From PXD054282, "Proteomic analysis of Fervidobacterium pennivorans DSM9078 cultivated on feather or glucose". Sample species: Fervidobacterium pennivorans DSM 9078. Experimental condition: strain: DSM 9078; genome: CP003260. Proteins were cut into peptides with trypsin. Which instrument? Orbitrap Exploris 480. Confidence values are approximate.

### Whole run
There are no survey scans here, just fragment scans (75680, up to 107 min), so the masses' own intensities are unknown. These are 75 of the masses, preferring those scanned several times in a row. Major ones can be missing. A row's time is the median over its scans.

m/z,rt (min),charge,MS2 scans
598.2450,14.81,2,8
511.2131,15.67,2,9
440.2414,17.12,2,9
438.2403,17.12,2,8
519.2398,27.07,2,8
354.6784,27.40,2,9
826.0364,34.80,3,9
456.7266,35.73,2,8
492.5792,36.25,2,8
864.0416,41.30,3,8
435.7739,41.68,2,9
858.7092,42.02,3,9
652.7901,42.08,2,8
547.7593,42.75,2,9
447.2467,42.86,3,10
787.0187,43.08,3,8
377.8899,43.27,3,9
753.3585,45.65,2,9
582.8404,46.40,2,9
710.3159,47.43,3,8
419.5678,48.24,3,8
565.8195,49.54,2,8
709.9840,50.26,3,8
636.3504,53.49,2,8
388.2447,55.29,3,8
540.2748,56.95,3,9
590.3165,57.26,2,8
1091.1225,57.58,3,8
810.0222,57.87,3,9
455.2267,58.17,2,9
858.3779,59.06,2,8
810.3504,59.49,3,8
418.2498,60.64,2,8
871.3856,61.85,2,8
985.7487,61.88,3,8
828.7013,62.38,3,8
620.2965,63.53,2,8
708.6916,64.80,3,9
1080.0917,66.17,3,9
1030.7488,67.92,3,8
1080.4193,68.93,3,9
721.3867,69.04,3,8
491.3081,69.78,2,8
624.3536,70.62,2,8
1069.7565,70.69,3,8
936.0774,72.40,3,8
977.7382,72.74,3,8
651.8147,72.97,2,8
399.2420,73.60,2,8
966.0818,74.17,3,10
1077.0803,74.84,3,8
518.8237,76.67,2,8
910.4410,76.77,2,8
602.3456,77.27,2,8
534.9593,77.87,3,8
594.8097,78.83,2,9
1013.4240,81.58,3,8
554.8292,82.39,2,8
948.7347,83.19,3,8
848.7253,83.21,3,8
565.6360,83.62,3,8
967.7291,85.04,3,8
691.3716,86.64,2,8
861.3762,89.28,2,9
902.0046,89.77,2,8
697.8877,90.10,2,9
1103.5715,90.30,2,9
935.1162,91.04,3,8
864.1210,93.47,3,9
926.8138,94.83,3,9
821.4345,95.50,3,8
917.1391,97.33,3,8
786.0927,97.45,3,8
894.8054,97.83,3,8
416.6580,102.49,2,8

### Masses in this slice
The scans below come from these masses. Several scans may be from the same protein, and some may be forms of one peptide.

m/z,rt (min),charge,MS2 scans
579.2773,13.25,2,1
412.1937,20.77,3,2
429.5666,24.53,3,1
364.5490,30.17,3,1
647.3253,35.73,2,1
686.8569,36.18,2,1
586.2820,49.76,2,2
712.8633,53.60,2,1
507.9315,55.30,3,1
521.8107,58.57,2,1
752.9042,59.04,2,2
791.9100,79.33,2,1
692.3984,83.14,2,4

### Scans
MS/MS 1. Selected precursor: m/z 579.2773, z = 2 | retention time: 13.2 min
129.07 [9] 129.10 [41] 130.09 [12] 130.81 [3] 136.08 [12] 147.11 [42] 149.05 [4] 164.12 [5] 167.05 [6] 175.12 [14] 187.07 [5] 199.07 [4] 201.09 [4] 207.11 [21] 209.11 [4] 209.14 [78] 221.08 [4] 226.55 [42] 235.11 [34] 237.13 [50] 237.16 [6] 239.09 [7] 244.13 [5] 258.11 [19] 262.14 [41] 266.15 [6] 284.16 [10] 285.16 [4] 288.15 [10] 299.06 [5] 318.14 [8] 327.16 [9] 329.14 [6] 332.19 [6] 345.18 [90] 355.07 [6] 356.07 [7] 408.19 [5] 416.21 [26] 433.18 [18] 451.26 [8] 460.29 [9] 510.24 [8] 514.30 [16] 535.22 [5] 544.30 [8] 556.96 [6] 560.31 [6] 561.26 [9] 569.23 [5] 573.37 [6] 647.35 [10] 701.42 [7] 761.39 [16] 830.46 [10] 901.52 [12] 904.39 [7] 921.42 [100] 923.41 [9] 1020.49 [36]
Annotation: 175.12 = y1 +R, 560.31 = y6, 647.35 = y7 +S, 761.39 = y8 +N, 921.42 = y9 +C[Carbamidomethyl], 1020.49 = y10 +V, 237.13 = b2 +HV, 904.39 = y9-NH3, 209.14 = a2
Peptide: HVC[Carbamidomethyl]NSGAGISR
Confidence: confident
Protein: Alanine racemase (Ferpe_1270, H9UCV7)

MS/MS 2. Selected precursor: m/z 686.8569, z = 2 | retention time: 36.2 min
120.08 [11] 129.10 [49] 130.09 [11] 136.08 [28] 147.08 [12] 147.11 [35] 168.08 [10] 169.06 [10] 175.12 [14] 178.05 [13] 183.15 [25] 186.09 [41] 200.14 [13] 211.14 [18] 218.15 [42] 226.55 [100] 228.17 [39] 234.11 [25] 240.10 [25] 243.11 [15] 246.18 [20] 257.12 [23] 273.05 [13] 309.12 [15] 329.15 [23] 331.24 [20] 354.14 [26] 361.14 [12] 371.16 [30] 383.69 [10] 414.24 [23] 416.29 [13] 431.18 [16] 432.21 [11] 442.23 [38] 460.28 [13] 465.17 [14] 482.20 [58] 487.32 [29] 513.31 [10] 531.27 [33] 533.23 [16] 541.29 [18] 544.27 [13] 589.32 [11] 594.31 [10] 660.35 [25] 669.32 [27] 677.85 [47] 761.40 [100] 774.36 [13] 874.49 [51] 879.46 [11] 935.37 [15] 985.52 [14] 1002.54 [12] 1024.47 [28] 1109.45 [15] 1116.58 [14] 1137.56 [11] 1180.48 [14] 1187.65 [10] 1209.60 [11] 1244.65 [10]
Annotation: 147.11 = y1 +K, 218.15 = y2 +A, 331.24 = y3 +I, 460.28 = y4 +E, 589.32 = y5 +E, 660.35 = y6 +A, 761.40 = y7 +T, 874.49 = y8 +I, 1002.54 = y9 +Q, 1116.58 = y10 +N, 594.31 = y11(2+) +A, 1244.65 = y12 +G, 186.09 = b2 +QG, 257.12 = b3 +A, 371.16 = b4 +N, 129.10 = y1-H2O, 130.09 = y1-NH3, 200.14 = y2-H2O, 985.52 = y9-NH3, 168.08 = b2-H2O, 169.06 = b2-NH3, 240.10 = b3-NH3, 354.14 = b4-NH3, 482.20 = b5-NH3, 1024.47 = b10-H2O, 1137.56 = b11-H2O, 677.85 = precursor-H2O(2+), 243.11 = internal NQ, 414.24 = internal QITA, 431.18 = internal TAEE
Peptide: QGANQITAEEIAK
Confidence: confident
Protein: Alanine racemase (Ferpe_1270, H9UCV7)

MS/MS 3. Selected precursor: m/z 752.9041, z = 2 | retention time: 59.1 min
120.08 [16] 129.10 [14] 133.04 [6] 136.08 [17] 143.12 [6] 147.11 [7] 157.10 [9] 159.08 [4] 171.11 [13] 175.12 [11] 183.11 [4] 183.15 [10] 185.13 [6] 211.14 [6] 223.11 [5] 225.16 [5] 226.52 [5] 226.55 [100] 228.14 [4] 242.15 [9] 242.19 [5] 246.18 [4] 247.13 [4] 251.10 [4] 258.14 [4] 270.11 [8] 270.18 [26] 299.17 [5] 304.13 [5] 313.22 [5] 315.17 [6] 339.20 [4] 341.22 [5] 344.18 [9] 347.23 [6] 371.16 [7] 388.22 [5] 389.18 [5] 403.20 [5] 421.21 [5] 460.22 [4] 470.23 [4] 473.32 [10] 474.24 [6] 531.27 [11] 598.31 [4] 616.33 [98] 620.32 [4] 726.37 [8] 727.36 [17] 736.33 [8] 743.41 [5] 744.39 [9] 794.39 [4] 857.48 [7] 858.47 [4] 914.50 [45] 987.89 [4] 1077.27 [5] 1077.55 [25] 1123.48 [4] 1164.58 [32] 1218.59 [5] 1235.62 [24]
Annotation: 147.11 = y1 +K, 246.18 = y2 +V, 347.23 = y3 +T, 616.33 = y6 +PGD, 744.39 = y7 +Q, 857.48 = y8 +L, 914.50 = y9 +G, 1077.55 = y10 +Y, 1164.58 = y11 +S, 1235.62 = y12 +A, 157.10 = b2 +VG, 270.18 = b3 +I, 341.22 = b4 +A, 598.31 = y6-H2O, 726.37 = y7-H2O, 727.36 = y7-NH3, 1218.59 = y12-NH3, 743.41 = b8-H2O, 129.10 = a2, 242.19 = a3, 313.22 = a4, 143.12 = internal GI-CO, 159.08 = internal AS, 171.11 = internal GI, 185.13 = internal IA, 223.11 = internal SY-CO, 242.15 = internal LQ, 251.10 = internal SY, 270.11 = internal PGD, 299.17 = internal GLQ, 339.20 = internal LQP, 371.16 = internal PGDT, 421.21 = internal SYGL, 136.08 = Imm-Y
Peptide: VGIASYGLQPGDTVK
Confidence: confident
Protein: Alanine racemase (Ferpe_1270, H9UCV7)

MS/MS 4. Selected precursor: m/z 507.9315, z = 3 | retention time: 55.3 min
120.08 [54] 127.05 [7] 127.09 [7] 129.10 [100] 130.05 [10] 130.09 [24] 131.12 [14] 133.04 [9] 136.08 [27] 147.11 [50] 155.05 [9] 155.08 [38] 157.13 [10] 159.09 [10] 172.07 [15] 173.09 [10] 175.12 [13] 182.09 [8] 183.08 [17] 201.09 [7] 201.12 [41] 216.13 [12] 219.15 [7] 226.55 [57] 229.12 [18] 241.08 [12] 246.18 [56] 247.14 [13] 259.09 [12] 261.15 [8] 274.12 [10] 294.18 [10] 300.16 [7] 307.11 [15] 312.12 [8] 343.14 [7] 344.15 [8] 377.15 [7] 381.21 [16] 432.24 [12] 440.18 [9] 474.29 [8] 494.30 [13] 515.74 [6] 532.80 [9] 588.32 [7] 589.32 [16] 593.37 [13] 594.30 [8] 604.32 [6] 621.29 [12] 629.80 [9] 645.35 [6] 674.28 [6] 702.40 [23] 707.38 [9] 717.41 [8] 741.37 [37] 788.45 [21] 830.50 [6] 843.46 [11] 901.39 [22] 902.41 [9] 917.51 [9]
Annotation: 147.11 = y1 +K, 246.18 = y2 +V, 474.29 = y4 +LD, 589.32 = y5 +D, 702.40 = y6 +L, 830.50 = y7 +K, 532.80 = y9(2+) +FS, 129.10 = y1-H2O, 130.09 = y1-NH3, 588.32 = y10-H2O(2+), 182.09 = b2-H2O, 183.08 = b2-NH3, 312.12 = b3-NH3, 440.18 = b4-H2O, 674.28 = b6-H2O, 515.74 = b9-H2O(2+), 629.80 = b11-H2O(2+), 344.15 = internal DLD, 120.08 = Imm-F
Peptide: QAEEFSKLDLDVK
Confidence: confident
Protein: Alanine racemase (Ferpe_1270, H9UCV7)
Likely interfering peptide: GNSYVISFK (2+, m/z 507.77): 172.07 = b2, 294.18 = y2, 381.21 = y3, 494.30 = y4, 593.37 = y5, 843.46 = y7

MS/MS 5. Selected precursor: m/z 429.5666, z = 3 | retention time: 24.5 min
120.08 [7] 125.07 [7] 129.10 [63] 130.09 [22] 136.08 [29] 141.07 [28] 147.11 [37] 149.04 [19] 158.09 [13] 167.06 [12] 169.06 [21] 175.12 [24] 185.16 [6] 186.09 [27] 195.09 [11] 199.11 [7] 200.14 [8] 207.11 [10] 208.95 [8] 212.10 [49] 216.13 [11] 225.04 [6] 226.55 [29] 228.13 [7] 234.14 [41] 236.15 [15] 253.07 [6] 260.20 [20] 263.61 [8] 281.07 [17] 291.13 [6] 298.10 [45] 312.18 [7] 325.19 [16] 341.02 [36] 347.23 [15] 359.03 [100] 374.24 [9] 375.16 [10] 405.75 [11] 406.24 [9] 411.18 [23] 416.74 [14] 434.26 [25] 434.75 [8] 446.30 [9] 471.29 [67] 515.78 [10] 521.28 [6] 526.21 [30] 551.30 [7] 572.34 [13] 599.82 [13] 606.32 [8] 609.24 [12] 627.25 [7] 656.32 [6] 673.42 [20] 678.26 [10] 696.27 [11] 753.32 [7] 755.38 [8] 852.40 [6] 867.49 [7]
Annotation: 147.11 = y1 +K, 234.14 = y2 +S, 347.23 = y3 +L, 446.30 = y4 +V, 673.42 = y7 +GAV, 405.75 = y8(2+) +H, 867.49 = y9 +G, 434.26 = y9(2+), 515.78 = y10(2+) +Y, 551.30 = y11(2+) +A, 186.09 = b2 +AN, 129.10 = y1-H2O, 130.09 = y1-NH3, 216.13 = y2-H2O, 599.82 = y12-NH3(2+), 169.06 = b2-NH3, 158.09 = a2, 228.13 = internal GAV, 136.08 = Imm-Y
Peptide: ANAYGHGAVVLSK
Confidence: confident
Protein: Alanine racemase (Ferpe_1270, H9UCV7)
Likely interfering peptide: C[Carbamidomethyl]HIDTSTPNLK (3+, m/z 429.21): 260.20 = y2, 298.10 = b2, 374.24 = y3, 411.18 = b3, 471.29 = y4, 526.21 = b4, 572.34 = y5

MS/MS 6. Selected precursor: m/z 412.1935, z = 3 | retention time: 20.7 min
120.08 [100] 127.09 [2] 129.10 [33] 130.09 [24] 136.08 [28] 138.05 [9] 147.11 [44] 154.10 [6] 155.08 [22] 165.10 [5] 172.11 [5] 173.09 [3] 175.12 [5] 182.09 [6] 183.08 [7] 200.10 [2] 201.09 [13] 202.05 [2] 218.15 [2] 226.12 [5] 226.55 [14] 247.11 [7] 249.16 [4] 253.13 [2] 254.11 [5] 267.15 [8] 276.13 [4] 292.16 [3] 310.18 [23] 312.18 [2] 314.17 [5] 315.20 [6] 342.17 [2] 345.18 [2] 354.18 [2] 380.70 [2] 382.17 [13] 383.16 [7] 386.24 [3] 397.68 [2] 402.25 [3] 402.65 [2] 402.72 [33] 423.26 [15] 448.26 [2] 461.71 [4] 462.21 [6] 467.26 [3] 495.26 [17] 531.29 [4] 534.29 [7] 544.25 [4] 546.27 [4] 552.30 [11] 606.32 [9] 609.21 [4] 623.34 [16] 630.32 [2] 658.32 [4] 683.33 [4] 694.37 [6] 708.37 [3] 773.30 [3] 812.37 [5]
Annotation: 147.11 = y1 +K, 218.15 = y2 +A, 315.20 = y3 +P, 386.24 = y4 +A, 546.27 = y5 +C[Carbamidomethyl], 683.33 = y6 +H, 342.17 = y6(2+), 812.37 = y7 +E, 544.25 = y9(2+) +FQ, 129.10 = y1-H2O, 130.09 = y1-NH3, 397.68 = y7-H2O(2+), 461.71 = y8-H2O(2+), 462.21 = y8-NH3(2+), 267.15 = a2, 120.08 = Imm-F
Peptide: FFQEHC[Carbamidomethyl]APAK
Confidence: confident
Protein: Alanine racemase (Ferpe_1270, H9UCV7)
Likely interfering peptide: QAAELYK (2+, m/z 411.72): 200.10 = b2, 310.18 = y2, 423.26 = y3, 552.30 = y4, 623.34 = y5, 694.37 = y6

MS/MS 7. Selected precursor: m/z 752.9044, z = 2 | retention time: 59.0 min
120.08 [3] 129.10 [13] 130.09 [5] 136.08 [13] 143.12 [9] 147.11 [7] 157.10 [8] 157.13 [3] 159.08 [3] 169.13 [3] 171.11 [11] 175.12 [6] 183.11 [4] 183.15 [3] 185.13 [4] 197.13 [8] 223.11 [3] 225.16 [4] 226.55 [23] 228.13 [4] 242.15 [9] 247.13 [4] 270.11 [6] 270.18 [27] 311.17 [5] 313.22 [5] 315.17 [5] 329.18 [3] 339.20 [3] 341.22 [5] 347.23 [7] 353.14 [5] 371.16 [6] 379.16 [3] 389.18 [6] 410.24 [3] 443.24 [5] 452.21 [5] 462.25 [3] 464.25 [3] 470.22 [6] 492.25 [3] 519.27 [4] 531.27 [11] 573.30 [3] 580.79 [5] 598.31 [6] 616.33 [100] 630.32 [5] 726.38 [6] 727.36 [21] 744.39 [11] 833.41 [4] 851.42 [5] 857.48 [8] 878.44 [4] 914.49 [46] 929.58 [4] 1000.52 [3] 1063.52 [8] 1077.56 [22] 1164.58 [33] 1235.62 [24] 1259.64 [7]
Same precursor as scan 3 and at about the same time. Shared peaks include scan 3's y3, y6, y7, y8, y9, y10, y11 and y12.
Annotation: 147.11 = y1 +K, 347.23 = y3 +TV, 462.25 = y4 +D, 519.27 = y5 +G, 616.33 = y6 +P, 744.39 = y7 +Q, 857.48 = y8 +L, 914.49 = y9 +G, 1077.56 = y10 +Y, 1164.58 = y11 +S, 1235.62 = y12 +A, 157.10 = b2 +VG, 270.18 = b3 +I, 341.22 = b4 +A, 130.09 = y1-NH3, 726.38 = y7-H2O, 727.36 = y7-NH3, 410.24 = b5-H2O, 573.30 = b6-H2O, 630.32 = b7-H2O, 129.10 = a2, 313.22 = a4, 143.12 = internal GI-CO, 157.13 = internal IA-CO, 159.08 = internal AS, 171.11 = internal GI, 185.13 = internal IA, 242.15 = internal LQ, 270.11 = internal PGD, 329.18 = internal GIAS, 339.20 = internal LQP, 371.16 = internal PGDT, 379.16 = internal ASYG, 470.22 = internal PGDTV, 136.08 = Imm-Y
Peptide: VGIASYGLQPGDTVK
Confidence: confident
Protein: Alanine racemase (Ferpe_1270, H9UCV7)

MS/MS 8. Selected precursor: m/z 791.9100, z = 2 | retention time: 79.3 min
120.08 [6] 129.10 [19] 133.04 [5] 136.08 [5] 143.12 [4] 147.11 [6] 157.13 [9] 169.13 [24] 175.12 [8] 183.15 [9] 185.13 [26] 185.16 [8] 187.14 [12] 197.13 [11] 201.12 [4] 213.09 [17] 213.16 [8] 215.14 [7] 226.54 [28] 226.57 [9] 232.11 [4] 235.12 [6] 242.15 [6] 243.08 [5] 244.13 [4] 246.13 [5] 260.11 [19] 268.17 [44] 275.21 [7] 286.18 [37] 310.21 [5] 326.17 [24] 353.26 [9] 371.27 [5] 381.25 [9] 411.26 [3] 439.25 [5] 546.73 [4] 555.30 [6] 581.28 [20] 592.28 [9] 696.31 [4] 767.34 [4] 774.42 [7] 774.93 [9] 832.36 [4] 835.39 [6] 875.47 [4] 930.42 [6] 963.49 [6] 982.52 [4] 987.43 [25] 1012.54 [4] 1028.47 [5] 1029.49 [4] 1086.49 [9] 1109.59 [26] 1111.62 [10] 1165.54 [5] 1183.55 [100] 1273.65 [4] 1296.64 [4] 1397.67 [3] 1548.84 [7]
Annotation: 175.12 = y1 +R, 581.28 = y4 +GYW, 696.31 = y5 +D, 767.34 = y6 +A, 930.42 = y7 +Y, 987.43 = y8 +G, 1086.49 = y9 +V, 1183.55 = y10 +P, 592.28 = y10(2+), 1296.64 = y11 +I, 1397.67 = y12 +T, 185.13 = b2 +IA, 286.18 = b3 +T, 1165.54 = y10-H2O, 268.17 = b3-H2O, 381.25 = b4-H2O, 157.13 = a2, 169.13 = internal PV-CO, 187.14 = internal TI-CO, 197.13 = internal PV, 215.14 = internal TI, 310.21 = internal IPV, 411.26 = internal TIPV, 136.08 = Imm-Y
Peptide: IATIPVGYADGYWR with an M+1 precursor
Confidence: confident
Protein: Alanine racemase (Ferpe_1270, H9UCV7)

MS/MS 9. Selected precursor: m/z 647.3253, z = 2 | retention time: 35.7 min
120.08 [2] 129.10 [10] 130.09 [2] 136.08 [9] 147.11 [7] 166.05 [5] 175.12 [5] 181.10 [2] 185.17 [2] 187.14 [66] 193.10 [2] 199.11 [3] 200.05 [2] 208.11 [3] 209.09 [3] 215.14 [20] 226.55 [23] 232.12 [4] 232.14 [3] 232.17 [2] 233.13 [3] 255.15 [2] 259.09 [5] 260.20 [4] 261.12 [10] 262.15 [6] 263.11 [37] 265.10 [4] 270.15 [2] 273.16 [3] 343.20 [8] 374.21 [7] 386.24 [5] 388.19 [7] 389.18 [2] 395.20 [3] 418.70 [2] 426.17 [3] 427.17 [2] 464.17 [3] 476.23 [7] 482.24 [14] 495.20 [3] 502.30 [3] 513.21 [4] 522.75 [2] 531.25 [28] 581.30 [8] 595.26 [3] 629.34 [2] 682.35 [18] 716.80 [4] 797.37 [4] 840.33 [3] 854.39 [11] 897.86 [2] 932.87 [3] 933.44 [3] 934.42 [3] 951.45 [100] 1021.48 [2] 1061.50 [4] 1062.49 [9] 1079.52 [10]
Annotation: 175.12 = y1 +R, 232.14 = y2 +G, 395.20 = y3 +Y, 482.24 = y4 +S, 581.30 = y5 +V, 682.35 = y6 +T, 797.37 = y7 +D, 854.39 = y8 +G, 951.45 = y9 +P, 476.23 = y9(2+), 1079.52 = y10 +Q, 215.14 = b2 +TI, 343.20 = b3 +Q, 1062.49 = b10, 418.70 = y8-H2O(2+), 933.44 = y9-H2O, 934.42 = y9-NH3, 1061.50 = y10-H2O, 531.25 = y10-H2O(2+), 595.26 = b6-NH3, 187.14 = a2, 136.08 = Imm-Y
Peptide: TIQPGDTVSYGR
Confidence: confident
Protein: Alanine racemase (Ferpe_1270, H9UCV7)

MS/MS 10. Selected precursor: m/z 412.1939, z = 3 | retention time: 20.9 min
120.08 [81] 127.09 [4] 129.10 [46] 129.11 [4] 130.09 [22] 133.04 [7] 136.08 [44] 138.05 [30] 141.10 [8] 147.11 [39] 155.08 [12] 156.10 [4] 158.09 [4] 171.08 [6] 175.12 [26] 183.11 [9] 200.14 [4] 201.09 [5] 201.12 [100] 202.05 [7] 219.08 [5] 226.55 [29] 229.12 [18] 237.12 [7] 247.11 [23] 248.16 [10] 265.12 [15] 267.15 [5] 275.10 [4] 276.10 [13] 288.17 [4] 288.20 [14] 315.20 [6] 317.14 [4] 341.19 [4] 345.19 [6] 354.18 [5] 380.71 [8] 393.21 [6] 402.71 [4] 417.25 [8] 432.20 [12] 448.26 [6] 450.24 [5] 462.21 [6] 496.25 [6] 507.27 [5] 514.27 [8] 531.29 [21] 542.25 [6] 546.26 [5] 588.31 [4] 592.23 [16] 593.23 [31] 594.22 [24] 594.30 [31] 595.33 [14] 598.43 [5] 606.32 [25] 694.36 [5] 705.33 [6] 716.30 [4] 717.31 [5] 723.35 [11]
The same precursor as scan 6 and at about the same time. Recurring here: scan 6's y1, y3 and y5.
Annotation: 147.11 = y1 +K, 315.20 = y3 +PA, 546.26 = y5 +C[Carbamidomethyl]A, 129.10 = y1-H2O, 130.09 = y1-NH3, 200.14 = y2-H2O, 201.12 = y2-NH3, 462.21 = y8-NH3(2+), 267.15 = a2, 120.08 = Imm-F, 133.04 = Imm-C(cam)
Peptide: FFQEHC[Carbamidomethyl]APAK
Confidence: probable
Protein: Alanine racemase (Ferpe_1270, H9UCV7)

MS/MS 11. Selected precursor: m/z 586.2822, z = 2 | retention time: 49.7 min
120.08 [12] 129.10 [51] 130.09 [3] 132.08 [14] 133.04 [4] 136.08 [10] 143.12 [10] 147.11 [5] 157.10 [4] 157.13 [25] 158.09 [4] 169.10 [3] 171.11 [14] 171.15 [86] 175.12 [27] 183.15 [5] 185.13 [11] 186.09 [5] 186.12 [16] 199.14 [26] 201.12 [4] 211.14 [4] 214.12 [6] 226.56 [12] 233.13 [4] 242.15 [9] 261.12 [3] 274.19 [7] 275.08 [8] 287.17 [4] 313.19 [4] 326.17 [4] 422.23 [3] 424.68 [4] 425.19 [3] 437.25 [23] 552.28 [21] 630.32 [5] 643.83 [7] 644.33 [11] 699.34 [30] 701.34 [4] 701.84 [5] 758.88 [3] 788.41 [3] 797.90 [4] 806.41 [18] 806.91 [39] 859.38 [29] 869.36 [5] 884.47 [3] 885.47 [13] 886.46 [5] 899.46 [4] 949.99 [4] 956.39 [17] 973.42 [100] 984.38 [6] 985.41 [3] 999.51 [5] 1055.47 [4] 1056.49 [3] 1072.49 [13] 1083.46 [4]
Annotation: 175.12 = y1 +R, 274.19 = y2 +V, 437.25 = y3 +Y, 552.28 = y4 +D, 699.34 = y5 +F, 859.38 = y6 +C[Carbamidomethyl], 973.42 = y7 +N, 1072.49 = y8 +V, 199.14 = b2 +VV, 313.19 = b3 +N, 158.09 = y1-NH3, 956.39 = y7-NH3, 1055.47 = y8-NH3, 171.15 = a2, 186.12 = internal VN-CO, 214.12 = internal VN, 275.08 = internal NC[Carbamidomethyl], 120.08 = Imm-F, 133.04 = Imm-C(cam), 136.08 = Imm-Y
Peptide: VVNC[Carbamidomethyl]FDYVR
Confidence: confident
Protein: Alanine racemase (Ferpe_1270, H9UCV7)

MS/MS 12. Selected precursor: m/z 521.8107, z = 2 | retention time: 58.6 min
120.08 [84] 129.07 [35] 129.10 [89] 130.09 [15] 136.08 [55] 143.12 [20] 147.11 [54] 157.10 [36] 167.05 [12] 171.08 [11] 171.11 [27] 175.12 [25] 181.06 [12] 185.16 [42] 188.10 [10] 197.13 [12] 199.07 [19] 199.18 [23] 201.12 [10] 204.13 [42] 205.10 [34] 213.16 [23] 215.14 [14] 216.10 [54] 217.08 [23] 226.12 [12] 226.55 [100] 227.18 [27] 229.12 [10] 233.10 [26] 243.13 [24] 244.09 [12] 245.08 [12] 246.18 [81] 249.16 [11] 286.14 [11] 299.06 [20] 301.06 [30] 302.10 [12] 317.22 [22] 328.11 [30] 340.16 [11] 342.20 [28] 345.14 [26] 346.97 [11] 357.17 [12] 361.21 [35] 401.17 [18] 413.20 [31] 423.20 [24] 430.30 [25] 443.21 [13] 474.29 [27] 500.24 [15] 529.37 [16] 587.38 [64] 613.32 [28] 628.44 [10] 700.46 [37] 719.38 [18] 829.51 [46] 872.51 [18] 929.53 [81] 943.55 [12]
Annotation: 147.11 = y1 +K, 204.13 = y2 +G, 317.22 = y3 +I, 430.30 = y4 +L, 529.37 = y5 +V, 628.44 = y6 +V, 872.51 = y8 +DE, 929.53 = y9 +G, 171.11 = b2 +IG, 286.14 = b3 +D, 613.32 = b6 +EVV, 129.10 = y1-H2O, 130.09 = y1-NH3, 143.12 = a2, 302.10 = internal GDE, 401.17 = internal GDEV, 443.21 = internal DEVV
Peptide: IGDEVVLIGK
Confidence: confident
Protein: Alanine racemase (Ferpe_1270, H9UCV7)

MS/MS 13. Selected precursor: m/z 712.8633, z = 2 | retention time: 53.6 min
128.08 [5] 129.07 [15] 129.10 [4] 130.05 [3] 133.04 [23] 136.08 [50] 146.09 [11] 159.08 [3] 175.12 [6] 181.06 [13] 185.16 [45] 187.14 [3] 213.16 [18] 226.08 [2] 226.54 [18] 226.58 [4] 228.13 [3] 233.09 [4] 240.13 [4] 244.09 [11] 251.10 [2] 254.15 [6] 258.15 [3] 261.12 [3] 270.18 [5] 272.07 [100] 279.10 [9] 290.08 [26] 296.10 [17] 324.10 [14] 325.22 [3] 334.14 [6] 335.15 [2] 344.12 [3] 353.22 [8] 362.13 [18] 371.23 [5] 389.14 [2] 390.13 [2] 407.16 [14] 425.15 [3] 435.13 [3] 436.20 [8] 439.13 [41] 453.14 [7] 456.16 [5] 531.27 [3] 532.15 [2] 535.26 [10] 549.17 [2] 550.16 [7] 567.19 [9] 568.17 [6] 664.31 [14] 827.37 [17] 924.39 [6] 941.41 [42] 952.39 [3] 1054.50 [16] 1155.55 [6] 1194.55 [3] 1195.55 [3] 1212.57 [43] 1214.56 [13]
Annotation: 175.12 = y1 +R, 335.15 = y2 +C[Carbamidomethyl], 436.20 = y3 +T, 535.26 = y4 +V, 664.31 = y5 +E, 827.37 = y6 +Y, 941.41 = y7 +N, 1054.50 = y8 +I, 1155.55 = y9 +T, 1212.57 = y10 +G, 213.16 = b2 +LV, 270.18 = b3 +G, 371.23 = b4 +T, 924.39 = y7-NH3, 1194.55 = y10-H2O, 1195.55 = y10-NH3, 353.22 = b4-H2O, 185.16 = a2, 159.08 = internal GT, 228.13 = internal IN, 240.13 = internal VGT-H2O, 258.15 = internal VGT, 389.14 = internal NYE-H2O, 407.16 = internal NYE, 133.04 = Imm-C(cam), 136.08 = Imm-Y
Peptide: LVGTINYEVTC[Carbamidomethyl]R
Confidence: confident
Protein: Alanine racemase (Ferpe_1270, H9UCV7)

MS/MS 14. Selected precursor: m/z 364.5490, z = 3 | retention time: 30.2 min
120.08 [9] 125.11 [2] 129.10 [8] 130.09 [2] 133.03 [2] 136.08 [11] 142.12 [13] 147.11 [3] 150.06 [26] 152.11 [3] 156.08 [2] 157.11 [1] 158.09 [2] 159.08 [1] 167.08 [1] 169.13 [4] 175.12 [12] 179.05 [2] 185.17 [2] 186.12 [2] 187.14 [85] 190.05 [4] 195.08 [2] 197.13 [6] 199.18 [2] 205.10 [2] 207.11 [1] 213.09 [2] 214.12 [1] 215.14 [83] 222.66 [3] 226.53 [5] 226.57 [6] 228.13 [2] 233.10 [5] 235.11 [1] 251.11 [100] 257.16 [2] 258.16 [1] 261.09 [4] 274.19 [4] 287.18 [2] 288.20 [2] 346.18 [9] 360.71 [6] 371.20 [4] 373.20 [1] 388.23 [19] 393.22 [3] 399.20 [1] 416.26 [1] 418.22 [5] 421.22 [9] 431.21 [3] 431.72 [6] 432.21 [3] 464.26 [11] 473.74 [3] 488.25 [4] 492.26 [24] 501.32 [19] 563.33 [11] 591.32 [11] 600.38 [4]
Annotation: 175.12 = y1 +R, 274.19 = y2 +V, 388.23 = y3 +N, 501.32 = y4 +I, 600.38 = y5 +V, 258.16 = b2 +RT, 421.22 = b3 +Y, 492.26 = b4 +A, 591.32 = b5 +V, 157.11 = y1-H2O, 158.09 = y1-NH3, 257.16 = y2-NH3, 371.20 = y3-NH3, 393.22 = a3, 464.26 = a4, 563.33 = a5, 136.08 = Imm-Y
Peptide: RTYAVINVR
Confidence: confident
Protein: Alanine racemase (Ferpe_1270, H9UCV7)

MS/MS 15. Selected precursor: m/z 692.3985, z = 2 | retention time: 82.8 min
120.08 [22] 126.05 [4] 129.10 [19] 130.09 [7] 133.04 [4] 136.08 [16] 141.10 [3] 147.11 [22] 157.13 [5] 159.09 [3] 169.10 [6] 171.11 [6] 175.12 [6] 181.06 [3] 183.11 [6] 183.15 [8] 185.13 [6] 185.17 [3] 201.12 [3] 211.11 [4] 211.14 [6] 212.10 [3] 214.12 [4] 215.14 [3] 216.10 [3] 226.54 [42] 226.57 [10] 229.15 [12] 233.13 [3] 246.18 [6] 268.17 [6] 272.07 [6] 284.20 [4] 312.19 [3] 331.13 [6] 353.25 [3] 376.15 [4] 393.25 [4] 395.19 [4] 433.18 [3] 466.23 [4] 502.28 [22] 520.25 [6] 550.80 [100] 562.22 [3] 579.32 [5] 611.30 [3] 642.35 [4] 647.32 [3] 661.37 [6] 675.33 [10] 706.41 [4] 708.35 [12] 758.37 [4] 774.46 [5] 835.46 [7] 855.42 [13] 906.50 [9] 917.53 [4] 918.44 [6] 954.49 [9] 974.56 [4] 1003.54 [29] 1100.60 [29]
Annotation: 147.11 = y1 +K, 246.18 = y2 +V, 393.25 = y3 +F, 706.41 = y6 +AIE, 835.46 = y7 +E, 906.50 = y8 +A, 1003.54 = y9 +P, 502.28 = y9(2+), 1100.60 = y10 +P, 550.80 = y10(2+), 171.11 = b2 +LG, 284.20 = b3 +I, 129.10 = y1-H2O, 130.09 = y1-NH3, 229.15 = y2-NH3, 141.10 = internal PA-CO, 157.13 = internal AI-CO, 169.10 = internal PA, 183.15 = internal IP-CO, 185.13 = internal AI, 211.14 = internal IP, 268.17 = internal GIP, 395.19 = internal PPAE, 466.23 = internal PPAEA, 579.32 = internal PPAEAI, 611.30 = internal PAEAIE, 120.08 = Imm-F
Peptide: LGIPPAEAIEFVK
Confidence: confident
Protein: Alanine racemase (Ferpe_1270, H9UCV7)

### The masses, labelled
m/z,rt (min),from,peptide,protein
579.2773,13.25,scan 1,HVC[Carbamidomethyl]NSGAGISR,Alanine racemase (H9UCV7)
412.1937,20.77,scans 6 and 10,FFQEHC[Carbamidomethyl]APAK,Alanine racemase (H9UCV7)
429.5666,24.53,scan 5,ANAYGHGAVVLSK,Alanine racemase (H9UCV7)
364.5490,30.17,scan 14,RTYAVINVR,Alanine racemase (H9UCV7)
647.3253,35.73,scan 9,TIQPGDTVSYGR,Alanine racemase (H9UCV7)
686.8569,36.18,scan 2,QGANQITAEEIAK,Alanine racemase (H9UCV7)
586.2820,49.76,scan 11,VVNC[Carbamidomethyl]FDYVR,Alanine racemase (H9UCV7)
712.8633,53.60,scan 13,LVGTINYEVTC[Carbamidomethyl]R,Alanine racemase (H9UCV7)
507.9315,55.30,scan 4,QAEEFSKLDLDVK,Alanine racemase (H9UCV7)
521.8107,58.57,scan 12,IGDEVVLIGK,Alanine racemase (H9UCV7)
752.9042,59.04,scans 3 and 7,VGIASYGLQPGDTVK,Alanine racemase (H9UCV7)
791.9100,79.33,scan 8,IATIPVGYADGYWR with an M+1 precursor,Alanine racemase (H9UCV7)
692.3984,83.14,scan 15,LGIPPAEAIEFVK,Alanine racemase (H9UCV7)

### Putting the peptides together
- Scans 1, 2, 3, 4, 5, 6, 7, 8, 9, 10, 11, 12, 13, 14 and 15: 13 peptides of Alanine racemase (Ferpe_1270, H9UCV7). These scans cover residues 5-13, 21-30, 37-49, 131-143, 176-188, 191-225, 244-255, 265-278 and 316-350 of its 364 residues.